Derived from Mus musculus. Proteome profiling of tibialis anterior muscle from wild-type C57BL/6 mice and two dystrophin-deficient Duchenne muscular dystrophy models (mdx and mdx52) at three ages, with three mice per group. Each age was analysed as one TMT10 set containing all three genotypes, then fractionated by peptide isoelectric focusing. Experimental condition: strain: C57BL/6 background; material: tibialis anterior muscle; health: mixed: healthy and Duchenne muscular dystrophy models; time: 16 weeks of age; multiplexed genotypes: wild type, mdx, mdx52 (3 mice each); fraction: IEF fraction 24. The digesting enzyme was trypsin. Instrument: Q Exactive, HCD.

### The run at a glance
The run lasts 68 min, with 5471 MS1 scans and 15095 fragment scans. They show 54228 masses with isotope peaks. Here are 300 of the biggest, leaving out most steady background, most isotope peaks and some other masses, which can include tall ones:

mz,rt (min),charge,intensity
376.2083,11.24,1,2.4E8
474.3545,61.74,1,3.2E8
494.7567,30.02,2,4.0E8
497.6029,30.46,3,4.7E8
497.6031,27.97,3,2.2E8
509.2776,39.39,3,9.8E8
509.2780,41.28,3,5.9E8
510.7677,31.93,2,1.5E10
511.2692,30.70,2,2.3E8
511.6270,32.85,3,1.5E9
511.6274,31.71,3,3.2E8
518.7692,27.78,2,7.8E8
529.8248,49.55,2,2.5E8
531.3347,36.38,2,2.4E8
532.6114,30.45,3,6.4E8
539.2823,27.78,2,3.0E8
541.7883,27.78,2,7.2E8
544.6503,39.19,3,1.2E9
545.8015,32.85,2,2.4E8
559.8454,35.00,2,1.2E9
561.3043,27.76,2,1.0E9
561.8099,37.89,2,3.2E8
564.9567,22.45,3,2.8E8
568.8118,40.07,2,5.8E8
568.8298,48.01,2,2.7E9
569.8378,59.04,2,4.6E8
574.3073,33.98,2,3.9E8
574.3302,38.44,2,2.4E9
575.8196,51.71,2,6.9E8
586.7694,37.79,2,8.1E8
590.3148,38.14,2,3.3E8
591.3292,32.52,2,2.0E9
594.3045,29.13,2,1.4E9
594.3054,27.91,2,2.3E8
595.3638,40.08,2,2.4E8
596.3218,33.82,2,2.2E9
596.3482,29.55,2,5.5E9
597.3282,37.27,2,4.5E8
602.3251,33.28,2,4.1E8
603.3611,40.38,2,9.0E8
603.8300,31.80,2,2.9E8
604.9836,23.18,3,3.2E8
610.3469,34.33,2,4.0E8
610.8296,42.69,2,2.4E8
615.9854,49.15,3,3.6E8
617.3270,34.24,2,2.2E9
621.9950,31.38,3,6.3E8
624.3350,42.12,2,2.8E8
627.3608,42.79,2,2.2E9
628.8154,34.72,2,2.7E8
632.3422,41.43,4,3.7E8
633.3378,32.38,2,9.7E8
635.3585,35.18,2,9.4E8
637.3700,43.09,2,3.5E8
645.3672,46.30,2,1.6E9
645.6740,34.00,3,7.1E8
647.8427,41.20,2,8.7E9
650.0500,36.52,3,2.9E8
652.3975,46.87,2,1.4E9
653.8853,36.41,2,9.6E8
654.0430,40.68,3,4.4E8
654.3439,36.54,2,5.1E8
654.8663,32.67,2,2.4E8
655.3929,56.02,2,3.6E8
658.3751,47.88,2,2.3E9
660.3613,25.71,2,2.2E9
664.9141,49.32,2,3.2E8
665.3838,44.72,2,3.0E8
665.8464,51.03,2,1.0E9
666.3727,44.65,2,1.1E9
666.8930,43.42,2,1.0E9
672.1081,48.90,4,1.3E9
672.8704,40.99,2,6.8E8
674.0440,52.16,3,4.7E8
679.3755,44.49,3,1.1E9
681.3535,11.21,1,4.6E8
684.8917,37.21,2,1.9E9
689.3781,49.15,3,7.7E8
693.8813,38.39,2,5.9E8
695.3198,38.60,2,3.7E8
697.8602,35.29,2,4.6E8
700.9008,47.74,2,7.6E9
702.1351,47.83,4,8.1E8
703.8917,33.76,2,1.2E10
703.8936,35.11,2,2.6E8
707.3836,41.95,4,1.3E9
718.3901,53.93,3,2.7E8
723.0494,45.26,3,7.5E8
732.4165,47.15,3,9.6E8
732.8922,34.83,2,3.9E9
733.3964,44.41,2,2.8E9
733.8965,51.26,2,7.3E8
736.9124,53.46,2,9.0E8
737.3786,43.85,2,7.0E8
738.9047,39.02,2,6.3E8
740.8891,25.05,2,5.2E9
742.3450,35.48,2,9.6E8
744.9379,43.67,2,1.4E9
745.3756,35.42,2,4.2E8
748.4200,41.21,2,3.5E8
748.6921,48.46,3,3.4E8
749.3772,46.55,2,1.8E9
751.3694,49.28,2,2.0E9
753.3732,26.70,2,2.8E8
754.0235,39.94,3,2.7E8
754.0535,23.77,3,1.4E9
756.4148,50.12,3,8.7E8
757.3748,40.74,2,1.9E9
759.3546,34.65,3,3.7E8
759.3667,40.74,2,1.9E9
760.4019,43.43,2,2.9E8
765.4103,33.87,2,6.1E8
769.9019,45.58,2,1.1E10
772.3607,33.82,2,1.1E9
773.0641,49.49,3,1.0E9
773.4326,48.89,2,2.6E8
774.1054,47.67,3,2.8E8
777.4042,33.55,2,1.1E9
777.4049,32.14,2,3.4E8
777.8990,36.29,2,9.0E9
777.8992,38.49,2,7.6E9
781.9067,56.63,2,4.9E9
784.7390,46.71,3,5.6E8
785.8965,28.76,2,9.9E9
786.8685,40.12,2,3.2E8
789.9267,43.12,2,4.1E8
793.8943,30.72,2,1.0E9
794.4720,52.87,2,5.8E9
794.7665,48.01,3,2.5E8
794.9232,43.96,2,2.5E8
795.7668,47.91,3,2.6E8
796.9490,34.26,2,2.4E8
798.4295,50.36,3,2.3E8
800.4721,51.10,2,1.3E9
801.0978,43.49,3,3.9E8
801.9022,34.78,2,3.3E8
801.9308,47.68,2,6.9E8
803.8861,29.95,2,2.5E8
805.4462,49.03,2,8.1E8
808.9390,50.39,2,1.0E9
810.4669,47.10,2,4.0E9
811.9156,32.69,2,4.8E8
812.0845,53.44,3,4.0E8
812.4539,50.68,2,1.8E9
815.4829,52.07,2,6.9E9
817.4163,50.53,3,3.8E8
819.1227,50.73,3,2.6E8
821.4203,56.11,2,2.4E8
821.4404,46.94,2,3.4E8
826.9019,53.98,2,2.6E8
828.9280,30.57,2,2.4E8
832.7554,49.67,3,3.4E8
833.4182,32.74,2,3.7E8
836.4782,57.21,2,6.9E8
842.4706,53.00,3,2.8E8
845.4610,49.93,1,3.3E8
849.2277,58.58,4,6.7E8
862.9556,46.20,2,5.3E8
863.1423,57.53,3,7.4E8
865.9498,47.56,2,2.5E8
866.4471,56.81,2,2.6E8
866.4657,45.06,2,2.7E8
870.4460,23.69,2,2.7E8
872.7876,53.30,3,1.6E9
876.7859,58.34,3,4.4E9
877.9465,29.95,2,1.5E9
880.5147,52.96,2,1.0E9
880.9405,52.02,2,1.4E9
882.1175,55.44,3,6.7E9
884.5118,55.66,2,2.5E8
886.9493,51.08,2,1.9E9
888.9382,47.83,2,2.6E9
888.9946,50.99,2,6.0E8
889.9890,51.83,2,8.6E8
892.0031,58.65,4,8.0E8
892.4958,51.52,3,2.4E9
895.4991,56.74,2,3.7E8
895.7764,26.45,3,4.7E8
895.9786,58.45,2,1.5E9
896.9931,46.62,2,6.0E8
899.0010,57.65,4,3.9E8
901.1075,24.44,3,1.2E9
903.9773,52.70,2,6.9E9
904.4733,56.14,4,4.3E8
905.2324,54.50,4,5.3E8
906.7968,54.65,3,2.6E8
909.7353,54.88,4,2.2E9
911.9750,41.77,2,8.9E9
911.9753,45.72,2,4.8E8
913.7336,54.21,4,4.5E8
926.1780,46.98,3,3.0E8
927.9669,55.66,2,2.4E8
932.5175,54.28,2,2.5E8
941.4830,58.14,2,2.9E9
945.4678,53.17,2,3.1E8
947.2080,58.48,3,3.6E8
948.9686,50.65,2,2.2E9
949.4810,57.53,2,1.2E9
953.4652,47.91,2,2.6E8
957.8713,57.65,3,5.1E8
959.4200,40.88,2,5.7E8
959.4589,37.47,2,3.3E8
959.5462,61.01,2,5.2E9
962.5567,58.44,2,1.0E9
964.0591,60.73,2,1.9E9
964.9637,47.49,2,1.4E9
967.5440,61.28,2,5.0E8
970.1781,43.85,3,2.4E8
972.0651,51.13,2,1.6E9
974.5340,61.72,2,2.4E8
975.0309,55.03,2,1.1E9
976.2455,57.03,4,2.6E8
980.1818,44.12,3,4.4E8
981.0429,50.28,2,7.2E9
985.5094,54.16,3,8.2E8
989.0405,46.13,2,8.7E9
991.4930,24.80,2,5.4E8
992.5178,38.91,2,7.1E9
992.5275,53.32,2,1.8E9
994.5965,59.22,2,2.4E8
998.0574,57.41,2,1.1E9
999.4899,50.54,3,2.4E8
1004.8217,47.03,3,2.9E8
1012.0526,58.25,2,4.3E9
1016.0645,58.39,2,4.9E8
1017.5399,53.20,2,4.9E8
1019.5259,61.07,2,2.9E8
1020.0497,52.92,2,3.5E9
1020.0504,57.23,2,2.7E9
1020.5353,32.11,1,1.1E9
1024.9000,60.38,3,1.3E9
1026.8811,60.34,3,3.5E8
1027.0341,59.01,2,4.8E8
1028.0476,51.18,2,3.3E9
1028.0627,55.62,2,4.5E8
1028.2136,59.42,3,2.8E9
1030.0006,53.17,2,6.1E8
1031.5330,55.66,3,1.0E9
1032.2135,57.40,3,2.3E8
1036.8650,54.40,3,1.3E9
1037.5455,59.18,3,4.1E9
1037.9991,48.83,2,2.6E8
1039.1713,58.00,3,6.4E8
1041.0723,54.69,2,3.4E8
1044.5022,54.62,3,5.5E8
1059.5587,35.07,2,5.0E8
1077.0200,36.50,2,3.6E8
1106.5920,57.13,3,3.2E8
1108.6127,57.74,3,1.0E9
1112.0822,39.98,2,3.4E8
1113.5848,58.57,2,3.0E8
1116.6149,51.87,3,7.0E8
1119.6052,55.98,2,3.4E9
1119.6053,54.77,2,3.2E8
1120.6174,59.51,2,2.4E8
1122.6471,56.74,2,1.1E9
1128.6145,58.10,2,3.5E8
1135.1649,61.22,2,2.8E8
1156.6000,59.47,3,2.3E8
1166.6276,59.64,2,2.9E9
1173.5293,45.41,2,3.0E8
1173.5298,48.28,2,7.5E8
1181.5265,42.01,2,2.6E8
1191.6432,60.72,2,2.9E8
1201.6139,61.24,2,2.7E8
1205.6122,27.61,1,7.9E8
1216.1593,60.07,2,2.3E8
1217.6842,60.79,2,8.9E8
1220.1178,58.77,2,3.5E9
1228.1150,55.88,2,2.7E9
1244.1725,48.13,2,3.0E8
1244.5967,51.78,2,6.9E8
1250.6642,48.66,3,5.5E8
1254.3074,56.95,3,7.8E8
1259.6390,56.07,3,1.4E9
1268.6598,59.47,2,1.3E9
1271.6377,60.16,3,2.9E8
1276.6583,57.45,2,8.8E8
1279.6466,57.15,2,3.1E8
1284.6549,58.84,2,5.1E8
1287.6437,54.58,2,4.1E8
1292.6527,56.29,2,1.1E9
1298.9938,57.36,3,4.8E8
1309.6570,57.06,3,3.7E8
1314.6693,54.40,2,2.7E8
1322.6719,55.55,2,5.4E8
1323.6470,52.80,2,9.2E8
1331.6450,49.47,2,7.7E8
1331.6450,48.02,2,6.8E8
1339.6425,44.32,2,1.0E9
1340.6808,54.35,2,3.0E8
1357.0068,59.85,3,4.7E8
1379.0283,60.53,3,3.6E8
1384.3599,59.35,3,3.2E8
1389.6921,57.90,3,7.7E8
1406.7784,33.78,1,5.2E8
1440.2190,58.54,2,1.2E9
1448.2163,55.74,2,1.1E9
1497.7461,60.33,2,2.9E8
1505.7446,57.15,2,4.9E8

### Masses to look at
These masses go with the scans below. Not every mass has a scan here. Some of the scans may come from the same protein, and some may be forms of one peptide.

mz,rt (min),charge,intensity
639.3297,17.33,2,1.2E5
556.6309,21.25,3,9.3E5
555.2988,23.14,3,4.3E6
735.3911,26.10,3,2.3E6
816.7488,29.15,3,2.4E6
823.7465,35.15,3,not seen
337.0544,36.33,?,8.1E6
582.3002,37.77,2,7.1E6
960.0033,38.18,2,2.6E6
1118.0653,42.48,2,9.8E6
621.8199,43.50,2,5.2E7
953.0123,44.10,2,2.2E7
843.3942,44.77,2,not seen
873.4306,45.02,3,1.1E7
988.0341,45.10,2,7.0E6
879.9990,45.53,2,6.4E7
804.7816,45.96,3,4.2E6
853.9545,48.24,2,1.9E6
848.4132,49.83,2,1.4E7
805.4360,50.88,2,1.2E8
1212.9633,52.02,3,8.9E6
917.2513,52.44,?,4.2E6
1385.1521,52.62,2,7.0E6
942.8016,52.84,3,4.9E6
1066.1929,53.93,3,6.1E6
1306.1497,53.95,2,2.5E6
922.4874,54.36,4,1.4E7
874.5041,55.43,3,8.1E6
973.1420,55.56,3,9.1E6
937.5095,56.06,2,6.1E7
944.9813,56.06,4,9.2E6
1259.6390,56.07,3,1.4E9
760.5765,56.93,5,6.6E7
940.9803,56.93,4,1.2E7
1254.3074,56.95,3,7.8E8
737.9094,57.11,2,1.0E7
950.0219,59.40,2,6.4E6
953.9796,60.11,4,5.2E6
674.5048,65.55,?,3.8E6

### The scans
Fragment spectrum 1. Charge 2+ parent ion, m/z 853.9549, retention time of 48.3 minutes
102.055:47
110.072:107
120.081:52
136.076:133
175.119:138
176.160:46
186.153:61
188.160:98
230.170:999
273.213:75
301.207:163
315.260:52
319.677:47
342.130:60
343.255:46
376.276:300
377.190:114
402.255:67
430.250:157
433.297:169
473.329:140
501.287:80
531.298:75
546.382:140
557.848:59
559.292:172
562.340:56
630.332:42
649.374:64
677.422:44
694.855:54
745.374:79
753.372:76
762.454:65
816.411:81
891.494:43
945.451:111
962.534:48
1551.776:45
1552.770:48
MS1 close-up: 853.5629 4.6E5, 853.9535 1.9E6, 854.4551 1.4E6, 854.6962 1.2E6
Fragment annotation:
230.17 → intact tag
376.28 → y1
559.29 → b3
433.30 → y2
301.21 → b1
430.25 → b2
945.45 → b6
816.41 → b5
745.37 → b4
273.21 → a1
531.30 → a3
402.26 → a2
762.45 → y5
649.37 → y4
562.34 → y3
694.86 → y10-H2O^2+
962.53 → y7
102.06 → imm E
891.49 → y6
630.33 → y9-H2O^2+
Proposed peptide: [+229.1629]-AEEWAELSEGK[+229.1629]
Confidence: 0.75
Alternatives: other 0.25

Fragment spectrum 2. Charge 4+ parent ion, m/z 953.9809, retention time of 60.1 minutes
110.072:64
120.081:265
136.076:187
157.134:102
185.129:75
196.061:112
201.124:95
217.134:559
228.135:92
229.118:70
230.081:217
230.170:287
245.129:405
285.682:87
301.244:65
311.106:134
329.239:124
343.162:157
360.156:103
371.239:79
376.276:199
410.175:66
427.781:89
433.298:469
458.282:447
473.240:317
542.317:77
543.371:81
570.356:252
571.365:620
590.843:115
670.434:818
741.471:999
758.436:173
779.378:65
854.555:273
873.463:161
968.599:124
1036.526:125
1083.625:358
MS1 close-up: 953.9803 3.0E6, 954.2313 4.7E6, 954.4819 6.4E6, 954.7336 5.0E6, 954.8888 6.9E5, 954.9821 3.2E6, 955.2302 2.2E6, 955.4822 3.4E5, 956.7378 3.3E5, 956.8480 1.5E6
Fragment annotation:
741.47 → b5
670.43 → b4
571.37 → b3
217.13 → internal PF-CO
433.30 → y2
458.28 → b2
245.13 → internal PF
1083.63 → b8
473.24 → internal DPFI
230.17 → intact tag
854.56 → b6
120.08 → imm F
570.36 → y3
376.28 → y1
136.08 → imm Y
758.44 → y5
873.46 → y6
343.16 → internal IND
311.11 → internal YM[+15.9949]
1036.53 → y7
968.60 → b7
329.24 → b1
360.16 → internal DPF
157.13 → internal AI-CO
201.12 → internal ID-CO
228.14 → internal IN
285.68 → y3^2+
543.37 → a3
185.13 → internal AI
229.12 → internal ID
410.18 → internal YM[+15.9949]V
301.24 → a1
110.07 → imm H
Proposed peptide: [+229.1629]-VEIVAINDPFIDLNYM[+15.9949]VYM[+15.9949]FQYDSTHGK[+229.1629]
Confidence: 0.99

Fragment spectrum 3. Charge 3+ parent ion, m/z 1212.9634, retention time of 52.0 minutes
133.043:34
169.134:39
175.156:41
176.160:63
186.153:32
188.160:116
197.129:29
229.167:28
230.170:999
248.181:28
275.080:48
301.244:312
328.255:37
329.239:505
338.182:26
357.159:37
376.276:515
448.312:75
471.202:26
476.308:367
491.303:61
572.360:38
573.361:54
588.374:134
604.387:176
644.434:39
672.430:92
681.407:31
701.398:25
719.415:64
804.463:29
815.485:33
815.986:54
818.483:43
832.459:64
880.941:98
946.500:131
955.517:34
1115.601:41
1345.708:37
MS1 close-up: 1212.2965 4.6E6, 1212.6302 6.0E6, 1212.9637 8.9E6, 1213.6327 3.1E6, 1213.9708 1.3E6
Fragment annotation:
230.17 → intact tag
376.28 → y1
329.24 → b1
476.31 → b2
301.24 → a1
604.39 → y3
588.37 → y6^2+
946.50 → b6
672.43 → b4
448.31 → a2
832.46 → b5
719.42 → y4
491.30 → y2
573.36 → b3
275.08 → internal C[+57.0215]N
818.48 → y5
644.43 → a4
169.13 → internal PV-CO
572.36 → internal DK[+229.1629]V
357.16 → internal PVC[+57.0215]
133.04 → imm C(cam)
681.41 → y8^2+
804.46 → a5
197.13 → internal PV
471.20 → internal PVC[+57.0215]N
701.40 → y4-H2O
Proposed peptide: [+229.1629]-VFPVC[+57.0215]NPATGEQVC[+57.0215]EVQEADK[+229.1629]VDIDK[+229.1629] with an M+2 precursor
Confidence: 0.95

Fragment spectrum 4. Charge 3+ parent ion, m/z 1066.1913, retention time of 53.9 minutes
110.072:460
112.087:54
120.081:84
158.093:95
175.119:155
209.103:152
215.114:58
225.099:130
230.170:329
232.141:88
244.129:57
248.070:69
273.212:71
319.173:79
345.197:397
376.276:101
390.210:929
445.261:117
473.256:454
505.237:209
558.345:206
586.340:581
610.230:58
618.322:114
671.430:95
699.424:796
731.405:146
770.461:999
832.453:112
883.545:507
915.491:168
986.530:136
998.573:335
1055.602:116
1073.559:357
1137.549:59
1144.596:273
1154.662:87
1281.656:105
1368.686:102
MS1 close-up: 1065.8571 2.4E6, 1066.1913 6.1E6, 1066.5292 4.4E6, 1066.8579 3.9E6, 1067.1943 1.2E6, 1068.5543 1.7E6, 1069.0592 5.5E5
Fragment annotation:
770.46 → b5
390.21 → y4
699.42 → b4
586.34 → b3
883.55 → b6
110.07 → imm H
473.26 → b2
345.20 → b1
1073.56 → y11-CH4SO
998.57 → b7
230.17 → intact tag
1144.60 → y12-CH4SO
505.24 → y5
558.35 → a3
915.49 → y9-CH4SO
175.12 → y1
209.10 → internal HA
731.41 → y7
986.53 → y10-CH4SO
225.10 → internal SH
445.26 → a2
1055.60 → b8
618.32 → y6
832.45 → y8
1281.66 → y13-CH4SO
1368.69 → y14-CH4SO
158.09 → y1-NH3
671.43 → a4
232.14 → y2
1154.66 → b9
120.08 → imm F
319.17 → y3
248.07 → internal SC[+57.0215]
1137.55 → y11
215.11 → y2-NH3
244.13 → internal GVS
112.09 → imm R-NH3
Proposed peptide: [+229.1629]-DQLLAIN[+0.9840]GVSC[+57.0215]TNFSHASAM[+15.9949]TLIDASGR with an M+1 precursor
Confidence: 0.90

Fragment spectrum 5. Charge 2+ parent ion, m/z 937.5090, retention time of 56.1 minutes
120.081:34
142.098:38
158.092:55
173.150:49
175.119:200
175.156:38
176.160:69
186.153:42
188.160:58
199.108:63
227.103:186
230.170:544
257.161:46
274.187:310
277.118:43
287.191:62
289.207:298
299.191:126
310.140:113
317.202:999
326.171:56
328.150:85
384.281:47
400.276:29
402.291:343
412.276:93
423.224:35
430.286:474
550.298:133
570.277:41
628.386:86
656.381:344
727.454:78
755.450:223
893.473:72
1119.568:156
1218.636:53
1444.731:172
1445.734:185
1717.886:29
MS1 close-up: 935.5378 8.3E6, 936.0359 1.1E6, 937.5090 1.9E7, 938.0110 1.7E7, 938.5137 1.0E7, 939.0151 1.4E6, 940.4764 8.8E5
Fragment annotation:
317.20 → b1
230.17 → intact tag
430.29 → b2
656.38 → b4
402.29 → a2
274.19 → y2
289.21 → a1
755.45 → b5
175.12 → y1
227.10 → internal PE
1445.73 → y12 M+1
1444.73 → y12
1119.57 → y9
550.30 → y4
310.14 → internal PET-H2O
412.28 → b2-H2O
628.39 → a4
328.15 → internal PET
727.45 → a5
893.47 → y7
199.11 → internal PE-CO
326.17 → internal PEV
158.09 → y1-NH3
1218.64 → y10
257.16 → y2-NH3
277.12 → internal EF
570.28 → internal PETIE
423.22 → internal PEVP
120.08 → imm F
Proposed peptide: [+229.1629]-SLPEVPETIEFEVR
Confidence: 0.99

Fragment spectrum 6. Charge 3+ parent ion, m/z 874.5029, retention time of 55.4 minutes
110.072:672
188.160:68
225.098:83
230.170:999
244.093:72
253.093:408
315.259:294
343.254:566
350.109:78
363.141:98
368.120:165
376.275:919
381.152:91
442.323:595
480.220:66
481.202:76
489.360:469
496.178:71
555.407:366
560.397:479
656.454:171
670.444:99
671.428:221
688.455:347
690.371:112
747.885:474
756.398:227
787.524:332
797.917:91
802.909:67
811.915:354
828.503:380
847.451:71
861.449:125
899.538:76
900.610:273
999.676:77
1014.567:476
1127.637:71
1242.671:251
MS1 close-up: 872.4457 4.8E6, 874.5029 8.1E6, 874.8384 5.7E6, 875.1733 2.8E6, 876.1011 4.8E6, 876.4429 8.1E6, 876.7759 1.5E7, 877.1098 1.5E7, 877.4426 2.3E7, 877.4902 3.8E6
Fragment annotation:
230.17 → intact tag
376.28 → y1
110.07 → imm H
442.32 → b2
343.25 → b1
560.40 → y3
1014.57 → b8
747.89 → b12^2+
489.36 → y2
253.09 → internal DH
828.50 → b6
555.41 → b3
811.92 → b13^2+
688.46 → y4
787.52 → y5
315.26 → a1
900.61 → y6
1242.67 → b10
671.43 → y4-NH3
656.45 → b4
368.12 → internal DHD
861.45 → b14^2+
690.37 → b11^2+
670.44 → y4-H2O
381.15 → internal HDQ
225.10 → internal DH-CO
999.68 → y7
899.54 → b7
481.20 → internal DIDH
244.09 → internal DQ
496.18 → internal DHDQ
802.91 → b13-H2O^2+
480.22 → internal HDQV
Proposed peptide: [+229.1629]-IVITGDADIDHDQVLVQAIK[+229.1629]
Confidence: 0.99

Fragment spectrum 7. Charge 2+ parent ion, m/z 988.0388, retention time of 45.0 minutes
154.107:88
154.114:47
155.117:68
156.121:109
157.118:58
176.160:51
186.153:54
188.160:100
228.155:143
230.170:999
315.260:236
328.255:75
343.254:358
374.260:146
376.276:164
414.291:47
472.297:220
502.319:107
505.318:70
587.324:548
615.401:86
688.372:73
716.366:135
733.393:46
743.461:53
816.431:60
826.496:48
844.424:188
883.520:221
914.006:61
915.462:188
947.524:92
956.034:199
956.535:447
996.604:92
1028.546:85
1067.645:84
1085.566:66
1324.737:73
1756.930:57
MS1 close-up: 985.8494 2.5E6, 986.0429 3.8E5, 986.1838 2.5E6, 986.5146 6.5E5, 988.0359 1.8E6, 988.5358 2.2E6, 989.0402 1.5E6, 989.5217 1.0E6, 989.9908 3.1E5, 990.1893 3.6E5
Fragment annotation: nothing assigned
Proposed peptide: none found

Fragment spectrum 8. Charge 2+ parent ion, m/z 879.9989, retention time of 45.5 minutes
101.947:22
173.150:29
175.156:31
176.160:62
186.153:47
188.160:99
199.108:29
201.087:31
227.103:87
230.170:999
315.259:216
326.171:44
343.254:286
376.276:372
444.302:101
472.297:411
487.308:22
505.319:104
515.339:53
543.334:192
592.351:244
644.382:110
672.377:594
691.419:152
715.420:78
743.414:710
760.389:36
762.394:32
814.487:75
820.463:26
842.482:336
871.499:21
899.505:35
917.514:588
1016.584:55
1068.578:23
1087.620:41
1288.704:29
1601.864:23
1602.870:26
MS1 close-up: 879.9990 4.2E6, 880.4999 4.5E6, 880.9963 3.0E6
Fragment annotation:
230.17 → intact tag
743.41 → b5
672.38 → b4
917.51 → y6
472.30 → b2
376.28 → y1
842.48 → b6
343.25 → b1
592.35 → y3
315.26 → a1
543.33 → b3
691.42 → y4
644.38 → a4
505.32 → y2
444.30 → a2
227.10 → internal PE
715.42 → a5
814.49 → a6
1016.58 → y7
515.34 → a3
326.17 → internal VPE
1087.62 → y8
899.51 → y6-H2O
201.09 → internal EA
199.11 → internal PE-CO
820.46 → y5
1068.58 → b8
487.31 → y2-H2O
Proposed peptide: [+229.1629]-LEAEAVPEVSEK[+229.1629]
Confidence: 0.99

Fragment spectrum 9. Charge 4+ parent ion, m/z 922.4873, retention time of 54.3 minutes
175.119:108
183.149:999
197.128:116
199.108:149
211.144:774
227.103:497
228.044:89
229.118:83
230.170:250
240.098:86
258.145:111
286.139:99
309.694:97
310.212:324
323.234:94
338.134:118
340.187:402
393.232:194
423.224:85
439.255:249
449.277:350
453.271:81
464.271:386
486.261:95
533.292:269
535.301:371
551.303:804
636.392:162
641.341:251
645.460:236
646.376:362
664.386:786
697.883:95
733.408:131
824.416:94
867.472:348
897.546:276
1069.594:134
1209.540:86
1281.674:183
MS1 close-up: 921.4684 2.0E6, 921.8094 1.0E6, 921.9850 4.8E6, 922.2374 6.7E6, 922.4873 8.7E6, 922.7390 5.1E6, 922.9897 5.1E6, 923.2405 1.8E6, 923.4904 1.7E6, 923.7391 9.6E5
Fragment annotation: nothing assigned
Proposed peptide: no confident match

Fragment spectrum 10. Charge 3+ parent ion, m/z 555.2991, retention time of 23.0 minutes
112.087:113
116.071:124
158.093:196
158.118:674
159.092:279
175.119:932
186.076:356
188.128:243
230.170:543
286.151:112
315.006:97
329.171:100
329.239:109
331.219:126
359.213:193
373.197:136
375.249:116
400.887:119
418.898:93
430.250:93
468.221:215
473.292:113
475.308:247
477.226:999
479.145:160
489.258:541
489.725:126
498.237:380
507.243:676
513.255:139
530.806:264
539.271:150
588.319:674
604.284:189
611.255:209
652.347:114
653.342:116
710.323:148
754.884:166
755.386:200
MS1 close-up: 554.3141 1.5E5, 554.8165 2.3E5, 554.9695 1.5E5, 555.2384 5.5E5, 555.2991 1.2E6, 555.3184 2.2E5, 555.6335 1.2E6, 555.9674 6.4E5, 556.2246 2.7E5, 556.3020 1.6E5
Fragment annotation:
175.12 → y1
588.32 → b4
230.17 → intact tag
489.26 → y3
159.09 → imm W
530.81 → b6^2+
158.09 → y1-NH3
359.21 → b1
604.28 → y4
331.22 → a1
653.34 → y9^2+
652.35 → b8^2+
112.09 → imm R-NH3
473.29 → b5^2+
430.25 → b2
Proposed peptide: [+229.1629]-EASAK[+229.1629]DDQWR
Confidence: 0.99

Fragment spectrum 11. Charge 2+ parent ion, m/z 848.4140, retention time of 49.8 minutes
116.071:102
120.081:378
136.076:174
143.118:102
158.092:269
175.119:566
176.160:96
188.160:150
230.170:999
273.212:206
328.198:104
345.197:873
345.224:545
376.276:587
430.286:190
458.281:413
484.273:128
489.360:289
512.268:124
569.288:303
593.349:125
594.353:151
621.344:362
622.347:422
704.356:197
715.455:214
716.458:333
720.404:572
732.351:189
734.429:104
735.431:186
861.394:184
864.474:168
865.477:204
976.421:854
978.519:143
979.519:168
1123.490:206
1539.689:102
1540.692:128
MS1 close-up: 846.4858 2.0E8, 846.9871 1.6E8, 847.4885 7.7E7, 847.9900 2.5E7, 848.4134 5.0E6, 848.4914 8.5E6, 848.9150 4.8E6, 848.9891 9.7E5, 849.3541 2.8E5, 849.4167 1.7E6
Fragment annotation: nothing assigned
Proposed peptide: unidentified

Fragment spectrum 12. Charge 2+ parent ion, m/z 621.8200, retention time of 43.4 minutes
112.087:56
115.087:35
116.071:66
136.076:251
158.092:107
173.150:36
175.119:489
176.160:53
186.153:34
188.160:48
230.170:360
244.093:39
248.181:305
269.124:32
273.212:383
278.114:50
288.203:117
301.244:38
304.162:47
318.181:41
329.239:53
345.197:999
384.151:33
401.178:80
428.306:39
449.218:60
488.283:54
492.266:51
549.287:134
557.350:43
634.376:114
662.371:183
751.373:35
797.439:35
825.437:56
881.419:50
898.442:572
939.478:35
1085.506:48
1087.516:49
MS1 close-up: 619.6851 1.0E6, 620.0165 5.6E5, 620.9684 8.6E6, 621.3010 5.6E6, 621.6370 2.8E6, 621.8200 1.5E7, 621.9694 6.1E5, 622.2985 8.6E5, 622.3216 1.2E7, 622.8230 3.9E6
Fragment annotation:
345.20 → b1
898.44 → y7
175.12 → y1
230.17 → intact tag
136.08 → imm Y
662.37 → b4
549.29 → b3
634.38 → a4
158.09 → y1-NH3
401.18 → y3-NH3
825.44 → b5
112.09 → imm R-NH3
492.27 → b2
881.42 → y7-NH3
278.11 → internal YN
304.16 → y2
318.18 → internal FGL
244.09 → internal NE
939.48 → b6
751.37 → y6
797.44 → a5
Proposed peptide: [+229.1629]-N[+0.9840]FGLYNER
Confidence: 0.99

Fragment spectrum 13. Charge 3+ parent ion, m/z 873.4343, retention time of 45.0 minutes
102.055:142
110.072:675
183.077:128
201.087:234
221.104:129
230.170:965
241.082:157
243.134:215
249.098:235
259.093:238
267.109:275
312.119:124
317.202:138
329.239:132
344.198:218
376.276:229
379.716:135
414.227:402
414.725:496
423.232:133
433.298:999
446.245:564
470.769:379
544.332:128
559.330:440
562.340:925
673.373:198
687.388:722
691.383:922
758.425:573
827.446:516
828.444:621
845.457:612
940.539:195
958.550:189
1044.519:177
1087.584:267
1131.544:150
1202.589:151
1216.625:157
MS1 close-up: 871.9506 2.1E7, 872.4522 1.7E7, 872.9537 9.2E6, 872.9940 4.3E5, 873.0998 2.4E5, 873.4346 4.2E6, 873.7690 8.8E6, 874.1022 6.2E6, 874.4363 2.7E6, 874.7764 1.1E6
Fragment annotation:
433.30 → y2
230.17 → intact tag
562.34 → y3
691.38 → y4
687.39 → b4
110.07 → imm H
828.44 → y5
845.46 → b6
758.43 → b5
446.25 → b2
827.45 → b6-H2O
414.73 → y5^2+
559.33 → b3
267.11 → internal EH
1087.58 → b8
259.09 → internal EE
249.10 → internal EH-H2O
201.09 → internal EA
376.28 → y1
243.13 → internal EL
673.37 → y4-H2O
940.54 → b7-H2O
958.55 → b7
1044.52 → y7
1216.63 → b9
241.08 → internal EE-H2O
1202.59 → y9
1131.54 → y8
102.06 → imm E
317.20 → b1
183.08 → internal EA-H2O
544.33 → y3-H2O
Proposed peptide: [+229.1629]-SELQASLEEAEASSEHEEGK[+229.1629]
Confidence: 0.75
Alternatives: other 0.25

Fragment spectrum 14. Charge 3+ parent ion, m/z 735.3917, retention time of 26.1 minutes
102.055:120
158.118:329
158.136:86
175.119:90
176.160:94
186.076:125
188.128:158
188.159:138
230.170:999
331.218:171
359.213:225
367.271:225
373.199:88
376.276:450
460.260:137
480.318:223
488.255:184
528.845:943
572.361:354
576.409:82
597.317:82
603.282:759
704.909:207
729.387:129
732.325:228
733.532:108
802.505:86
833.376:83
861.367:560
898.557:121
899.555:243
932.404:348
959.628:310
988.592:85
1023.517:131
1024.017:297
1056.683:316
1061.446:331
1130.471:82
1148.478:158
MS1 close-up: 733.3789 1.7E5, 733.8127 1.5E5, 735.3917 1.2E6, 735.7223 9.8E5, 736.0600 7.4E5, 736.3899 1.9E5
Fragment annotation:
230.17 → intact tag
528.85 → y5^2+
603.28 → b3
861.37 → b5
376.28 → y1
572.36 → y6^2+
932.40 → b6
1061.45 → b7
1056.68 → y5
959.63 → y4
732.33 → b4
359.21 → b1
367.27 → y2^2+
480.32 → y4^2+
488.26 → b2
331.22 → a1
1148.48 → b8
460.26 → a2
729.39 → prec-H2O^3+
102.06 → imm E
733.53 → y2
833.38 → a5
1130.47 → b8-H2O
Proposed peptide: [+229.1629]-EEDEEAESPPEK[+229.1629]K[+229.1629]
Confidence: 0.99

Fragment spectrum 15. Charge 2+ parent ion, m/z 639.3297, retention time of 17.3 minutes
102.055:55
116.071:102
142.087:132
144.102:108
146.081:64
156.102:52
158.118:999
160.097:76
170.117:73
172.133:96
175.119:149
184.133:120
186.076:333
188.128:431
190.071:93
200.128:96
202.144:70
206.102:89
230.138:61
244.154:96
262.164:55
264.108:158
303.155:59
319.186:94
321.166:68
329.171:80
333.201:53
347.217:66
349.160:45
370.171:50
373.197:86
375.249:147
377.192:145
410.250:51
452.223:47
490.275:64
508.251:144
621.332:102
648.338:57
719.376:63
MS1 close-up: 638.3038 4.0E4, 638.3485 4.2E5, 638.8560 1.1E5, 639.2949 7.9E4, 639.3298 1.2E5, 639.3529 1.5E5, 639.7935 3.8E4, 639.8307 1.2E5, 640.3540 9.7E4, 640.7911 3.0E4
Fragment annotation:
175.12 → y1
719.38 → b5
648.34 → b4
102.06 → imm E
370.17 → y3-NH3
Proposed peptide: [+229.1629]-TTSEAATPN[+0.9840]R
Confidence: 0.60
Alternatives: other 0.40

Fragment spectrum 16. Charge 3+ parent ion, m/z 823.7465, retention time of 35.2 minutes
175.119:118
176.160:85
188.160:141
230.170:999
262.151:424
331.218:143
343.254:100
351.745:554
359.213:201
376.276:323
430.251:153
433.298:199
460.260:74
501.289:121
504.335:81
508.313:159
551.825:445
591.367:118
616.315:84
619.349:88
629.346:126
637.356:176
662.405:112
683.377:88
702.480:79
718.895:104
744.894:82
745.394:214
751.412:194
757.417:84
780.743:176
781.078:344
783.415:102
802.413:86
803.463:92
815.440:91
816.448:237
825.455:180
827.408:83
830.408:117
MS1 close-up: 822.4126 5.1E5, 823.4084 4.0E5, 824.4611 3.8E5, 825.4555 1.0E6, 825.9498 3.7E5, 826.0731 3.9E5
Fragment annotation:
230.17 → intact tag
262.15 → y2
359.21 → b1
331.22 → a1
175.12 → y1
616.32 → b3
460.26 → a2
Proposed peptide: [+229.1629]-EEQMAESK[+229.1629]LENESQDSR with an M+1 precursor
Confidence: 0.25
Alternatives: [+229.1629]-VC[+57.0215]SIC[+57.0215]MEVSLERASASERR 0.15; other 0.60

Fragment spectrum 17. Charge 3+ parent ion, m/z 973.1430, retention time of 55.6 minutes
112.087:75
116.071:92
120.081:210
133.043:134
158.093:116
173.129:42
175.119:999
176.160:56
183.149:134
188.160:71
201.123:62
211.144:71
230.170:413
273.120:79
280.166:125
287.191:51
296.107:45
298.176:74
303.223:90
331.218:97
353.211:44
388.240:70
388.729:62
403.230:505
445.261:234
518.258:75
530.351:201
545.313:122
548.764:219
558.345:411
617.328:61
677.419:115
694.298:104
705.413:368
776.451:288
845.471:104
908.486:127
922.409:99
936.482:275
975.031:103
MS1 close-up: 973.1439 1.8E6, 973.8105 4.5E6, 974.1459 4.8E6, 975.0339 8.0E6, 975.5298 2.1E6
Fragment annotation:
175.12 → y1
403.23 → y3
230.17 → intact tag
558.35 → b4
705.41 → b5
776.45 → b6
936.48 → b7
445.26 → b3
548.76 → y8^2+
120.08 → imm F
530.35 → a4
183.15 → internal PL-CO
133.04 → imm C(cam)
908.49 → a7
280.17 → internal PLS-H2O
158.09 → y1-NH3
677.42 → a5
331.22 → b1
303.22 → a1
273.12 → y2-NH3
112.09 → imm R-NH3
518.26 → y4
298.18 → internal PLS
211.14 → internal PL
388.24 → b2
201.12 → internal LS
617.33 → y5
173.13 → internal LS-CO
Proposed peptide: [+229.1629]-TGGLFAC[+57.0215]PLSLEETDC[+57.0215]YRVDIDR with an M+1 precursor
Confidence: 0.98

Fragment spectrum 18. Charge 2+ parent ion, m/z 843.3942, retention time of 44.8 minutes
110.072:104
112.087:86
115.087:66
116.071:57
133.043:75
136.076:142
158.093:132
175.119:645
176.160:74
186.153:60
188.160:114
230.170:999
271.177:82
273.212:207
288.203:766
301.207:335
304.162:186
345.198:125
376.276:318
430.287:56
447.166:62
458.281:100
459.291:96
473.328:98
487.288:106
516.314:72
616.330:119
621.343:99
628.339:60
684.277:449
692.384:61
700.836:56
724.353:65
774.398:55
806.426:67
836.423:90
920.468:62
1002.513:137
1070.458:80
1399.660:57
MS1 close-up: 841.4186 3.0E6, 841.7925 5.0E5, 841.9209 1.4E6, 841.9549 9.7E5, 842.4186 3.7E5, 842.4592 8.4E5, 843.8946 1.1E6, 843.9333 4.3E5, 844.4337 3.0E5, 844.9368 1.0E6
Fragment annotation:
230.17 → intact tag
175.12 → y1
684.28 → y5
301.21 → b1
273.21 → a1
304.16 → y2
136.08 → imm Y
1002.51 → b7
158.09 → y1-NH3
616.33 → b3
487.29 → b2
459.29 → a2
112.09 → imm R-NH3
1070.46 → y9
133.04 → imm C(cam)
447.17 → y3-NH3
774.40 → b5
Proposed peptide: [+229.1629]-AWEGTLDGYC[+57.0215]ER
Confidence: 0.99

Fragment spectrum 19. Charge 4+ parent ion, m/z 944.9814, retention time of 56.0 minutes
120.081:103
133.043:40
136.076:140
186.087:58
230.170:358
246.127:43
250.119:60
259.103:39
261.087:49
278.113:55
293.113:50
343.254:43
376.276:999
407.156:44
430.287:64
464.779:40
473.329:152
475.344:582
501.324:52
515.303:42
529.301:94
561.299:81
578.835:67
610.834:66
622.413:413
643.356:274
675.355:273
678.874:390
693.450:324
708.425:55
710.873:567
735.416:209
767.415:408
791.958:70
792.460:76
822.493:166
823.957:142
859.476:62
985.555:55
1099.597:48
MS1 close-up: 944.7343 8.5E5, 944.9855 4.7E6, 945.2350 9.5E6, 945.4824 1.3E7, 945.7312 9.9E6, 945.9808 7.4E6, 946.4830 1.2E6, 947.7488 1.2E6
Fragment annotation:
376.28 → y1
475.34 → y2
710.87 → b8^2+
622.41 → y3
767.42 → b9^2+
230.17 → intact tag
693.45 → y4
675.36 → b7^2+
822.49 → y5
823.96 → b10^2+
136.08 → imm Y
120.08 → imm F
561.30 → b5^2+
610.83 → b6^2+
859.48 → b11^2+
250.12 → internal NY-CO
186.09 → internal GQ
278.11 → internal NY
985.56 → y6
293.11 → internal YE
1099.60 → y7
407.16 → internal NYE
133.04 → imm C(cam)
259.10 → internal SNG
Proposed peptide: [+229.1629]-M[+15.9949]K[+229.1629]EEEVEALLAGQEDSNGC[+57.0215]INYEAFVK[+229.1629]
Confidence: 0.99

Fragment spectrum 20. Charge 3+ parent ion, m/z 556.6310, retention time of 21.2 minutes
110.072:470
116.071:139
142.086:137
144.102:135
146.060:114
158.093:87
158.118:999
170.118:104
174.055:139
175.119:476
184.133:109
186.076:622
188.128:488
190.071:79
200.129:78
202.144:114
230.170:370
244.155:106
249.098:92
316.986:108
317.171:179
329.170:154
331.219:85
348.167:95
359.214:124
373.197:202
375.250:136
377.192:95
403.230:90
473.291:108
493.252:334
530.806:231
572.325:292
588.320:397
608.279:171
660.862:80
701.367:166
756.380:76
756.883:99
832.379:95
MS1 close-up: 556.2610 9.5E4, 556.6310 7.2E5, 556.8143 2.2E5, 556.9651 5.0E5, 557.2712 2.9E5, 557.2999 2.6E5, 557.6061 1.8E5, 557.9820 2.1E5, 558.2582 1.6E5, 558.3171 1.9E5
Against scan 10, the neutral mass is about 4.00 Da heavier. The peaks in common include scan 10's b1, b4, b5^2+, b6^2+ and y1. Moved by the same mass: scan 10's y3 to 493.25, y4 to 608.28.
Fragment annotation:
175.12 → y1
588.32 → b4
230.17 → intact tag
493.25 → y3
530.81 → b6^2+
608.28 → y4
359.21 → b1
473.29 → b5^2+
348.17 → y2-NH3
158.09 → y1-NH3
331.22 → a1
Proposed peptide: [+229.1629]-EASAK[+229.1629]DDQW[+3.9949]R
Confidence: 0.90

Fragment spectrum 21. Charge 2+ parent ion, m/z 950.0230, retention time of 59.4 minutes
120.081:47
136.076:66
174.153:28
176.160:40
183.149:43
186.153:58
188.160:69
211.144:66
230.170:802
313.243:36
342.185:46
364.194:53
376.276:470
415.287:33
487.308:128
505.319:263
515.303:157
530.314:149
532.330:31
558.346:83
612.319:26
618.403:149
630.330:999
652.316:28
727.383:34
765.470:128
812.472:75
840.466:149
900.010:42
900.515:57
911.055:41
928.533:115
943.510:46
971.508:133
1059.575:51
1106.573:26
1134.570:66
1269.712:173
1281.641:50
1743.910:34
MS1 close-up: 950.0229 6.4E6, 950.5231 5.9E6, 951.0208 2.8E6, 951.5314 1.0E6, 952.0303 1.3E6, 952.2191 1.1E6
Fragment annotation:
630.33 → b3
230.17 → intact tag
376.28 → y1
505.32 → y2
1269.71 → y8
515.30 → b2
618.40 → y3
840.47 → b5
971.51 → b6
765.47 → y4
487.31 → a2
928.53 → y5
812.47 → a5
211.14 → internal PL
1134.57 → b7
136.08 → imm Y
1059.58 → y6
1281.64 → b8
120.08 → imm F
342.19 → internal PLM
943.51 → a6
183.15 → internal PL-CO
727.38 → b4
652.32 → internal PLMYF
1106.57 → a7
612.32 → b3-H2O
Proposed peptide: [+229.1629]-GK[+100.0160]DPLMYFIEK[+229.1629]
Confidence: 0.90

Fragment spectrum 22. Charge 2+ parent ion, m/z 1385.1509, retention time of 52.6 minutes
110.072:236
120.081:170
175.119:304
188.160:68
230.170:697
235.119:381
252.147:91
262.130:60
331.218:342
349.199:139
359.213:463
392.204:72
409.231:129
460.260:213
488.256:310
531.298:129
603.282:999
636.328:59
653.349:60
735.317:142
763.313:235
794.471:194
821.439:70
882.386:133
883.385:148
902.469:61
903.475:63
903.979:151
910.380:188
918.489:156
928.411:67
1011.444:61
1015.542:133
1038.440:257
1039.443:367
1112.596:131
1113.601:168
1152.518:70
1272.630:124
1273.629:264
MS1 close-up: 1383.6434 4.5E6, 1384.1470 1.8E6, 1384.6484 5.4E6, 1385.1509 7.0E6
Fragment annotation:
603.28 → b3
230.17 → intact tag
359.21 → b1
235.12 → internal PH
1039.44 → b6 M+1
331.22 → a1
488.26 → b2
175.12 → y1
1273.63 → y11 M+1
1038.44 → b6
110.07 → imm H
763.31 → b4
460.26 → a2
910.38 → b5
120.08 → imm F
1113.60 → y10 M+1
918.49 → y8
883.39 → a5 M+1
735.32 → a4
882.39 → a5
1015.54 → y9
1112.60 → y10
409.23 → y3
1272.63 → y11
392.20 → y3-NH3
821.44 → y7
653.35 → y5
636.33 → y5-NH3
Proposed peptide: [+229.1629]-EEDC[+57.0215]FQILDDC[+57.0215]PPPPAPFPHR with an M+3 precursor
Confidence: 0.99

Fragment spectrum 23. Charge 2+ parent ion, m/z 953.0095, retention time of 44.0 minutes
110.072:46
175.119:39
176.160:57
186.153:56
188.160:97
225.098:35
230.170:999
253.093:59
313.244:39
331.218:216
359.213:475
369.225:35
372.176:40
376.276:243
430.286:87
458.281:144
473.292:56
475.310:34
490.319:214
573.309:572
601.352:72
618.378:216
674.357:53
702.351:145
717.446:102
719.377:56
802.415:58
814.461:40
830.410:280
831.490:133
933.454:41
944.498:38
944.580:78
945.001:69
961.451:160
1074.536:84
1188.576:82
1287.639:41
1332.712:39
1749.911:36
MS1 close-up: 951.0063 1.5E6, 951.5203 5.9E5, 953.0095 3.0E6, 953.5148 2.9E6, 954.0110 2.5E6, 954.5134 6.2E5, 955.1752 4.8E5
Fragment annotation:
230.17 → intact tag
573.31 → b3
359.21 → b1
830.41 → b5
376.28 → y1
331.22 → a1
618.38 → y3
490.32 → y2
961.45 → b6
702.35 → b4
458.28 → b2
831.49 → y5
717.45 → y4
430.29 → a2
1074.54 → b7
1188.58 → b8
944.58 → y6
601.35 → y3-NH3
945.00 → prec-NH3^2+ M+1
802.42 → a5
473.29 → y2-NH3
674.36 → a4
1287.64 → b9
933.45 → a6
814.46 → y5-NH3
1332.71 → y9
944.50 → prec-NH3^2+
Proposed peptide: [+229.1629]-EVDEQMLNVQNK[+229.1629]
Confidence: 0.99

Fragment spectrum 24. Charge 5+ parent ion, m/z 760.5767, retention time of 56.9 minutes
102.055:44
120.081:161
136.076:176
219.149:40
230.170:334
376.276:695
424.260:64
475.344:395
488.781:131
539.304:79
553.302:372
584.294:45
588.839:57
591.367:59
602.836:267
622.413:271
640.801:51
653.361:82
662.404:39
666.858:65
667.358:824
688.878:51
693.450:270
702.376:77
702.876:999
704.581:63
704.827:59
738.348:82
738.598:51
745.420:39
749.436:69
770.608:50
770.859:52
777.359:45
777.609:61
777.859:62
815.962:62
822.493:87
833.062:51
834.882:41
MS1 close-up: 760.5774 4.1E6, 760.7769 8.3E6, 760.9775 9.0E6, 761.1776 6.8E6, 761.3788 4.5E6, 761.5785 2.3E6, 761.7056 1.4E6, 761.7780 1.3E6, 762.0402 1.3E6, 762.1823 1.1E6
Fragment annotation:
702.88 → b8^2+
667.36 → b7^2+
376.28 → y1
475.34 → y2
553.30 → b5^2+
230.17 → intact tag
622.41 → y3
693.45 → y4
602.84 → b6^2+
136.08 → imm Y
120.08 → imm F
488.78 → b4^2+
424.26 → b3^2+
815.96 → b10^2+
102.06 → imm E
834.88 → y12^2+
Proposed peptide: [+229.1629]-MK[+229.1629]EEEVEALLAGQEDSNGC[+57.0215]INYEAFVK[+229.1629] + a calcium ion in place of two protons (+37.947 Da) (site open)
Confidence: 0.40
Alternatives: other 0.60

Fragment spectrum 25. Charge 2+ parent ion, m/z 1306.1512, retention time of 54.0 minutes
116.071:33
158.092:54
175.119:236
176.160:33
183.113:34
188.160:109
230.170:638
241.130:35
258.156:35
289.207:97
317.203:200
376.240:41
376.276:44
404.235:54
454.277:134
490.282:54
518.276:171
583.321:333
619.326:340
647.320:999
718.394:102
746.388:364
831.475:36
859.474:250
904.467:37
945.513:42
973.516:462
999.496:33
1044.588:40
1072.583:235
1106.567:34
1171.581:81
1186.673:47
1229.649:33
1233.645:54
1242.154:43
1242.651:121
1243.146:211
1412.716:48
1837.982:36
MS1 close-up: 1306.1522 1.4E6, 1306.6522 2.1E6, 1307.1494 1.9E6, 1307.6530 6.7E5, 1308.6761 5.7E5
Fragment annotation:
647.32 → b4
230.17 → intact tag
973.52 → b7
746.39 → b5
619.33 → a4
859.47 → b6
175.12 → y1
1072.58 → b8
317.20 → b1
518.28 → b3
718.39 → a5
289.21 → a1
404.24 → b2
490.28 → a3
158.09 → y1-NH3
376.24 → a2
1044.59 → a8
831.48 → a6
258.16 → y2-CH4SO
Proposed peptide: [+229.1629]-SSNEVLNVIQGNTTVDELM[+15.9949]M[+15.9949]R
Confidence: 0.90

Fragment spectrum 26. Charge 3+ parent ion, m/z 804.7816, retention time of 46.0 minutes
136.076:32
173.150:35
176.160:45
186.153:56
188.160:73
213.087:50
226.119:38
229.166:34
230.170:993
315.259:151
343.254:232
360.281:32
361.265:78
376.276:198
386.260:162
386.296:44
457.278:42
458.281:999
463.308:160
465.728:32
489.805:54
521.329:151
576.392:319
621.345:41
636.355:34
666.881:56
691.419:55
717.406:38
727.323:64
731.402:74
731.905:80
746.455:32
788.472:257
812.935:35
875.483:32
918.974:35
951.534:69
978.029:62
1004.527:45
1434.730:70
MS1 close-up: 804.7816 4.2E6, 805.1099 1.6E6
Fragment annotation:
458.28 → b2
230.17 → intact tag
576.39 → y3
788.47 → y5
343.25 → b1
376.28 → y1
463.31 → y2
315.26 → a1
521.33 → internal YK[+229.1629]
731.91 → b8^2+ M+1
731.40 → b8^2+
1434.73 → y10
951.53 → y6
978.03 → y12^2+
666.88 → b7^2+
691.42 → y4
489.81 → b4^2+
213.09 → internal PD
621.35 → b3
226.12 → internal PQ
812.94 → b9^2+
918.97 → b11^2+
636.36 → internal N[+0.9840]YK[+229.1629]
136.08 → imm Y
Proposed peptide: [+229.1629]-LN[+0.9840]YK[+229.1629]PQEEYPDLSK[+229.1629]
Confidence: 0.99

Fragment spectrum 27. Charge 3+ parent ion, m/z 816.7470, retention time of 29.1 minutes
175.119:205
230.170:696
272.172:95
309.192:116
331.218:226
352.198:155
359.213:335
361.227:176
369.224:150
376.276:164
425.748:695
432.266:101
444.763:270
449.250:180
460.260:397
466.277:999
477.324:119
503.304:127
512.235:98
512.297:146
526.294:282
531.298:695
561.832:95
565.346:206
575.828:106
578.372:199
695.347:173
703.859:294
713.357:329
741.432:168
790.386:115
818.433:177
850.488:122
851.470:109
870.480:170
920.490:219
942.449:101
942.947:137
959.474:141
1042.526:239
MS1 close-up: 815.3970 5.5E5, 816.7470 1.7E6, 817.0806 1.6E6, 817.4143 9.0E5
Fragment annotation:
466.28 → y4
230.17 → intact tag
425.75 → y7^2+
531.30 → b3
460.26 → b2
359.21 → b1
703.86 → y12^2+
1042.53 → b8
331.22 → a1
565.35 → y5
175.12 → y1
449.25 → y4-NH3
361.23 → y6^2+
695.35 → y12-NH3^2+
870.48 → b6
741.43 → b5
352.20 → y3-NH3
369.22 → y3
959.47 → y17^2+
942.95 → b15^2+ M+1
503.30 → a3
850.49 → y7
942.45 → b15^2+
432.27 → a2
512.24 → internal PLEGD
272.17 → y2
Proposed peptide: [+229.1629]-ETAPLEGDQQQGDERVPPPR
Confidence: 0.99

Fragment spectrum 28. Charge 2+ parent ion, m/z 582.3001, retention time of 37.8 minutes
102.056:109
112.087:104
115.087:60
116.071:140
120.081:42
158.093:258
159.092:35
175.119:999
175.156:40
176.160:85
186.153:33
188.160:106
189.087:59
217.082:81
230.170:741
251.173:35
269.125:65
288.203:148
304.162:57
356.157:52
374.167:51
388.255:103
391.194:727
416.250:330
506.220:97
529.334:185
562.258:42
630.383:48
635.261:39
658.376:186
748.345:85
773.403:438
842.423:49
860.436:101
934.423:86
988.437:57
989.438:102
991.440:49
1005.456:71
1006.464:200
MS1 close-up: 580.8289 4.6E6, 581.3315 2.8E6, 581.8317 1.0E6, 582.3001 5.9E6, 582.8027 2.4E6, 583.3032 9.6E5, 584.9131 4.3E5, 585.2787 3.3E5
Fragment annotation:
175.12 → y1
230.17 → intact tag
391.19 → y3
773.40 → b4
416.25 → b1
158.09 → y1-NH3
658.38 → b3
529.33 → b2
102.06 → imm E
112.09 → imm R-NH3
388.26 → a1
860.44 → b5
506.22 → y4
748.35 → y6
217.08 → internal SE
189.09 → internal SE-CO
304.16 → y2
374.17 → y3-NH3
842.42 → b5-H2O
630.38 → a3
635.26 → y5
159.09 → imm W
Proposed peptide: [+229.1629]-WLEDSER
Confidence: 0.99

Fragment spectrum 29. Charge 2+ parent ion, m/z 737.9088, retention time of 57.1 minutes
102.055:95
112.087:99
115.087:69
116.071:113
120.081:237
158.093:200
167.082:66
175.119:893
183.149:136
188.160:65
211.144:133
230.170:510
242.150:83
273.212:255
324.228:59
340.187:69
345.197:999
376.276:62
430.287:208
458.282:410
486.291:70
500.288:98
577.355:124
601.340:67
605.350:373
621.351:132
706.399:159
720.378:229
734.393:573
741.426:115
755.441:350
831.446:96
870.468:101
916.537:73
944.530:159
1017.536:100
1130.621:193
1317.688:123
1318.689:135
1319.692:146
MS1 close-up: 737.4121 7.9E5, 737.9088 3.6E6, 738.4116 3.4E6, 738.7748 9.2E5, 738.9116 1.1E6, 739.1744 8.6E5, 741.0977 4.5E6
Fragment annotation: nothing assigned
Proposed peptide: unidentified

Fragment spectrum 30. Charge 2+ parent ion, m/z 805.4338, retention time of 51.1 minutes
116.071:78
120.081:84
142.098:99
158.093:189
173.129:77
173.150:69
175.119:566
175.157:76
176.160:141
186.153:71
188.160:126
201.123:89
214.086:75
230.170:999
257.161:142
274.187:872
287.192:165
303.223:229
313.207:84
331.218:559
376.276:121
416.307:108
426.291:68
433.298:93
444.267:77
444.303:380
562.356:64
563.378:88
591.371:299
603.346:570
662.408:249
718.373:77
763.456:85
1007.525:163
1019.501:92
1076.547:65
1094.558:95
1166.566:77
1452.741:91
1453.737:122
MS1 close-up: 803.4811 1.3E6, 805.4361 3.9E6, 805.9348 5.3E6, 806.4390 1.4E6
Fragment annotation:
230.17 → intact tag
274.19 → y2
603.35 → y5
175.12 → y1
331.22 → b1
444.30 → b2
591.37 → b3
662.41 → b4
303.22 → a1
158.09 → y1-NH3
1007.53 → b7
257.16 → y2-NH3
416.31 → a2
1094.56 → b8
1019.50 → y9
201.12 → internal SL
563.38 → a3
763.46 → b5
120.08 → imm F
1166.57 → y10
173.13 → internal SL-CO
718.37 → y6
426.29 → b2-H2O
1076.55 → b8-H2O
Proposed peptide: [+229.1629]-TLFATEDSLEVR
Confidence: 0.99

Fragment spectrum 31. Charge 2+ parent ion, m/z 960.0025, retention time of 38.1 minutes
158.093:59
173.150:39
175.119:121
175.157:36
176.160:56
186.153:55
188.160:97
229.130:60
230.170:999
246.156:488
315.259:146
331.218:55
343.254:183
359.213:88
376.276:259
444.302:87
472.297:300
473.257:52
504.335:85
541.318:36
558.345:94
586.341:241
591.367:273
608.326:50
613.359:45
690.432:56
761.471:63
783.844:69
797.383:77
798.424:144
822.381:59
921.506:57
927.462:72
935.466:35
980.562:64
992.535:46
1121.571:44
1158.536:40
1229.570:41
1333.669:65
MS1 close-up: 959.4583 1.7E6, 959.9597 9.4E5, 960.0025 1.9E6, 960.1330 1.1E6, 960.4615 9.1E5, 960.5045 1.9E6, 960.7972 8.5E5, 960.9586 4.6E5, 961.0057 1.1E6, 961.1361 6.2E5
Fragment annotation:
230.17 → intact tag
472.30 → b2
591.37 → y3
376.28 → y1
586.34 → b3
343.25 → b1
315.26 → a1
798.42 → b5
558.35 → a3
444.30 → a2
504.34 → y2
927.46 → b6
1333.67 → y10
761.47 → y5
921.51 → y6
690.43 → y4
992.54 → y7
1229.57 → b9
1158.54 → b8
Proposed peptide: [+229.1629]-LENPDEAC[+57.0215]AVSQK[+229.1629]
Confidence: 0.99

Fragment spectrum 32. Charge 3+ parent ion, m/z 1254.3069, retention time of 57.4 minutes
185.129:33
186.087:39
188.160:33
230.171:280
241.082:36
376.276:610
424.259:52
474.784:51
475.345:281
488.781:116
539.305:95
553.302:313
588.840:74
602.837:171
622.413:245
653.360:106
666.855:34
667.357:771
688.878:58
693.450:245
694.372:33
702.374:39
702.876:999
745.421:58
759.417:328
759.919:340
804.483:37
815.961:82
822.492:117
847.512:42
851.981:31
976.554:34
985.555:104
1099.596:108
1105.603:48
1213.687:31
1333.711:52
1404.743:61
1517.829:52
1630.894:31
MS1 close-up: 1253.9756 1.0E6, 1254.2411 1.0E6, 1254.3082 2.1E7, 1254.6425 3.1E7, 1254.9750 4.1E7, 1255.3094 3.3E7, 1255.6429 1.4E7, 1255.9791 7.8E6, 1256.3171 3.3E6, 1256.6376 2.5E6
Relative to scan 19, the neutral mass is about 16.00 Da lighter. Shared peaks include scan 19's y1, y2, y3, y4, y5, y6 and y7. Moved by the same mass, divided by the ion's charge: scan 19's b5^2+ to 553.30, b6^2+ to 602.84, b7^2+ to 667.36, b8^2+ to 702.88, b9^2+ to 759.42.
Fragment annotation:
702.88 → b8^2+
667.36 → b7^2+
376.28 → y1
759.92 → b9^2+ M+1
759.42 → b9^2+
553.30 → b5^2+
475.35 → y2
230.17 → intact tag
693.45 → y4
622.41 → y3
602.84 → b6^2+
822.49 → y5
488.78 → b4^2+
1099.60 → y7
985.56 → y6
815.96 → b10^2+
1404.74 → b8
1517.83 → b9
424.26 → b3^2+
1333.71 → b7
1105.60 → b5
847.51 → b3
186.09 → internal GQ
804.48 → y5-H2O
976.55 → b4
185.13 → internal AL
Proposed peptide: [+229.1629]-MK[+229.1629]EEEVEALLAGQEDSNGC[+57.0215]INYEAFVK[+229.1629]
Confidence: 0.99

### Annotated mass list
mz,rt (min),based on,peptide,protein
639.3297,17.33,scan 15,[+229.1629]-TTSEAATPN[+0.9840]R (uncertain),"Myom2, if the peptide is right"
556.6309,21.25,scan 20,[+229.1629]-EASAK[+229.1629]DDQW[+3.9949]R,Myom1
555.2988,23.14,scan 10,[+229.1629]-EASAK[+229.1629]DDQWR,Myom1
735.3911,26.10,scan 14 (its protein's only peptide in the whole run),[+229.1629]-EEDEEAESPPEK[+229.1629]K[+229.1629],Nucks1 (rests on one peptide)
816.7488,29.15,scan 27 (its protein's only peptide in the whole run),[+229.1629]-ETAPLEGDQQQGDERVPPPR,Ybx2 (rests on one peptide)
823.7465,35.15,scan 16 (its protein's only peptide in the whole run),[+229.1629]-EEQMAESK[+229.1629]LENESQDSR with an M+1 precursor (only a guess),"Nes, if the peptide is right (rests on one peptide)"
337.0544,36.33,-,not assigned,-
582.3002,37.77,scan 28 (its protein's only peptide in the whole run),[+229.1629]-WLEDSER,Lrrfip2 (rests on one peptide)
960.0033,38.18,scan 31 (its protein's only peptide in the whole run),[+229.1629]-LENPDEAC[+57.0215]AVSQK[+229.1629],Ubr4 (rests on one peptide)
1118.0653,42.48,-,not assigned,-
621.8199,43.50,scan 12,[+229.1629]-N[+0.9840]FGLYNER,Got1
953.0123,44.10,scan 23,[+229.1629]-EVDEQMLNVQNK[+229.1629],Tubb4b (or a close relative)
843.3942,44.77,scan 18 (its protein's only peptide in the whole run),[+229.1629]-AWEGTLDGYC[+57.0215]ER,Ecm1 (rests on one peptide)
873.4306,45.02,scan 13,[+229.1629]-SELQASLEEAEASSEHEEGK[+229.1629] (uncertain),-
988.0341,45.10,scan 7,not assigned,-
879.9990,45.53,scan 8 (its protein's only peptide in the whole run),[+229.1629]-LEAEAVPEVSEK[+229.1629],Glrx3 (rests on one peptide)
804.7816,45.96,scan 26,[+229.1629]-LN[+0.9840]YK[+229.1629]PQEEYPDLSK[+229.1629],Ckm
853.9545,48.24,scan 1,[+229.1629]-AEEWAELSEGK[+229.1629] (uncertain),-
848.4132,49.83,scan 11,not assigned,-
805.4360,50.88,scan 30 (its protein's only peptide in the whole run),[+229.1629]-TLFATEDSLEVR,Myo1c (rests on one peptide)
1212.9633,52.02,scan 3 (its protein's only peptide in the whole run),[+229.1629]-VFPVC[+57.0215]NPATGEQVC[+57.0215]EVQEADK[+229.1629]VDIDK[+229.1629] with an M+2 precursor,Aldh1a2 (rests on one peptide)
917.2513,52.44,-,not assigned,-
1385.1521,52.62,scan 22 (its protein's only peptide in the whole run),[+229.1629]-EEDC[+57.0215]FQILDDC[+57.0215]PPPPAPFPHR with an M+3 precursor,Mylk2 (rests on one peptide)
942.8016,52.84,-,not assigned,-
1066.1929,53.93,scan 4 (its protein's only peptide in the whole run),[+229.1629]-DQLLAIN[+0.9840]GVSC[+57.0215]TNFSHASAM[+15.9949]TLIDASGR with an M+1 precursor,Synpo2l (rests on one peptide)
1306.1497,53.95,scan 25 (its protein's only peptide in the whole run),[+229.1629]-SSNEVLNVIQGNTTVDELM[+15.9949]M[+15.9949]R,Faf1 (rests on one peptide)
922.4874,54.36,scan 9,not assigned,-
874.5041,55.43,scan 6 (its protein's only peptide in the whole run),[+229.1629]-IVITGDADIDHDQVLVQAIK[+229.1629],Epb41 (rests on one peptide)
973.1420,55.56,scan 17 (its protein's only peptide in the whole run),[+229.1629]-TGGLFAC[+57.0215]PLSLEETDC[+57.0215]YRVDIDR with an M+1 precursor,Itga7 (rests on one peptide)
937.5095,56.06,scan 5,[+229.1629]-SLPEVPETIEFEVR,Hspg2
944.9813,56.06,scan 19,[+229.1629]-M[+15.9949]K[+229.1629]EEEVEALLAGQEDSNGC[+57.0215]INYEAFVK[+229.1629],Myl1
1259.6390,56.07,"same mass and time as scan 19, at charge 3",[+229.1629]-M[+15.9949]K[+229.1629]EEEVEALLAGQEDSNGC[+57.0215]INYEAFVK[+229.1629],Myl1
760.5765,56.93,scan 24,[+229.1629]-MK[+229.1629]EEEVEALLAGQEDSNGC[+57.0215]INYEAFVK[+229.1629] with a calcium ion in place of two protons (+37.947 Da); the site is not settled (only a guess),"Myl1, if the peptide is right"
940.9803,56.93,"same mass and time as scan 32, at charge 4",[+229.1629]-MK[+229.1629]EEEVEALLAGQEDSNGC[+57.0215]INYEAFVK[+229.1629],Myl1
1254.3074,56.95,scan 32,[+229.1629]-MK[+229.1629]EEEVEALLAGQEDSNGC[+57.0215]INYEAFVK[+229.1629],Myl1
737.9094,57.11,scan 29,not assigned,-
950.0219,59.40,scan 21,[+229.1629]-GK[+100.0160]DPLMYFIEK[+229.1629],Myom2
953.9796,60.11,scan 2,[+229.1629]-VEIVAINDPFIDLNYM[+15.9949]VYM[+15.9949]FQYDSTHGK[+229.1629],Gapdh
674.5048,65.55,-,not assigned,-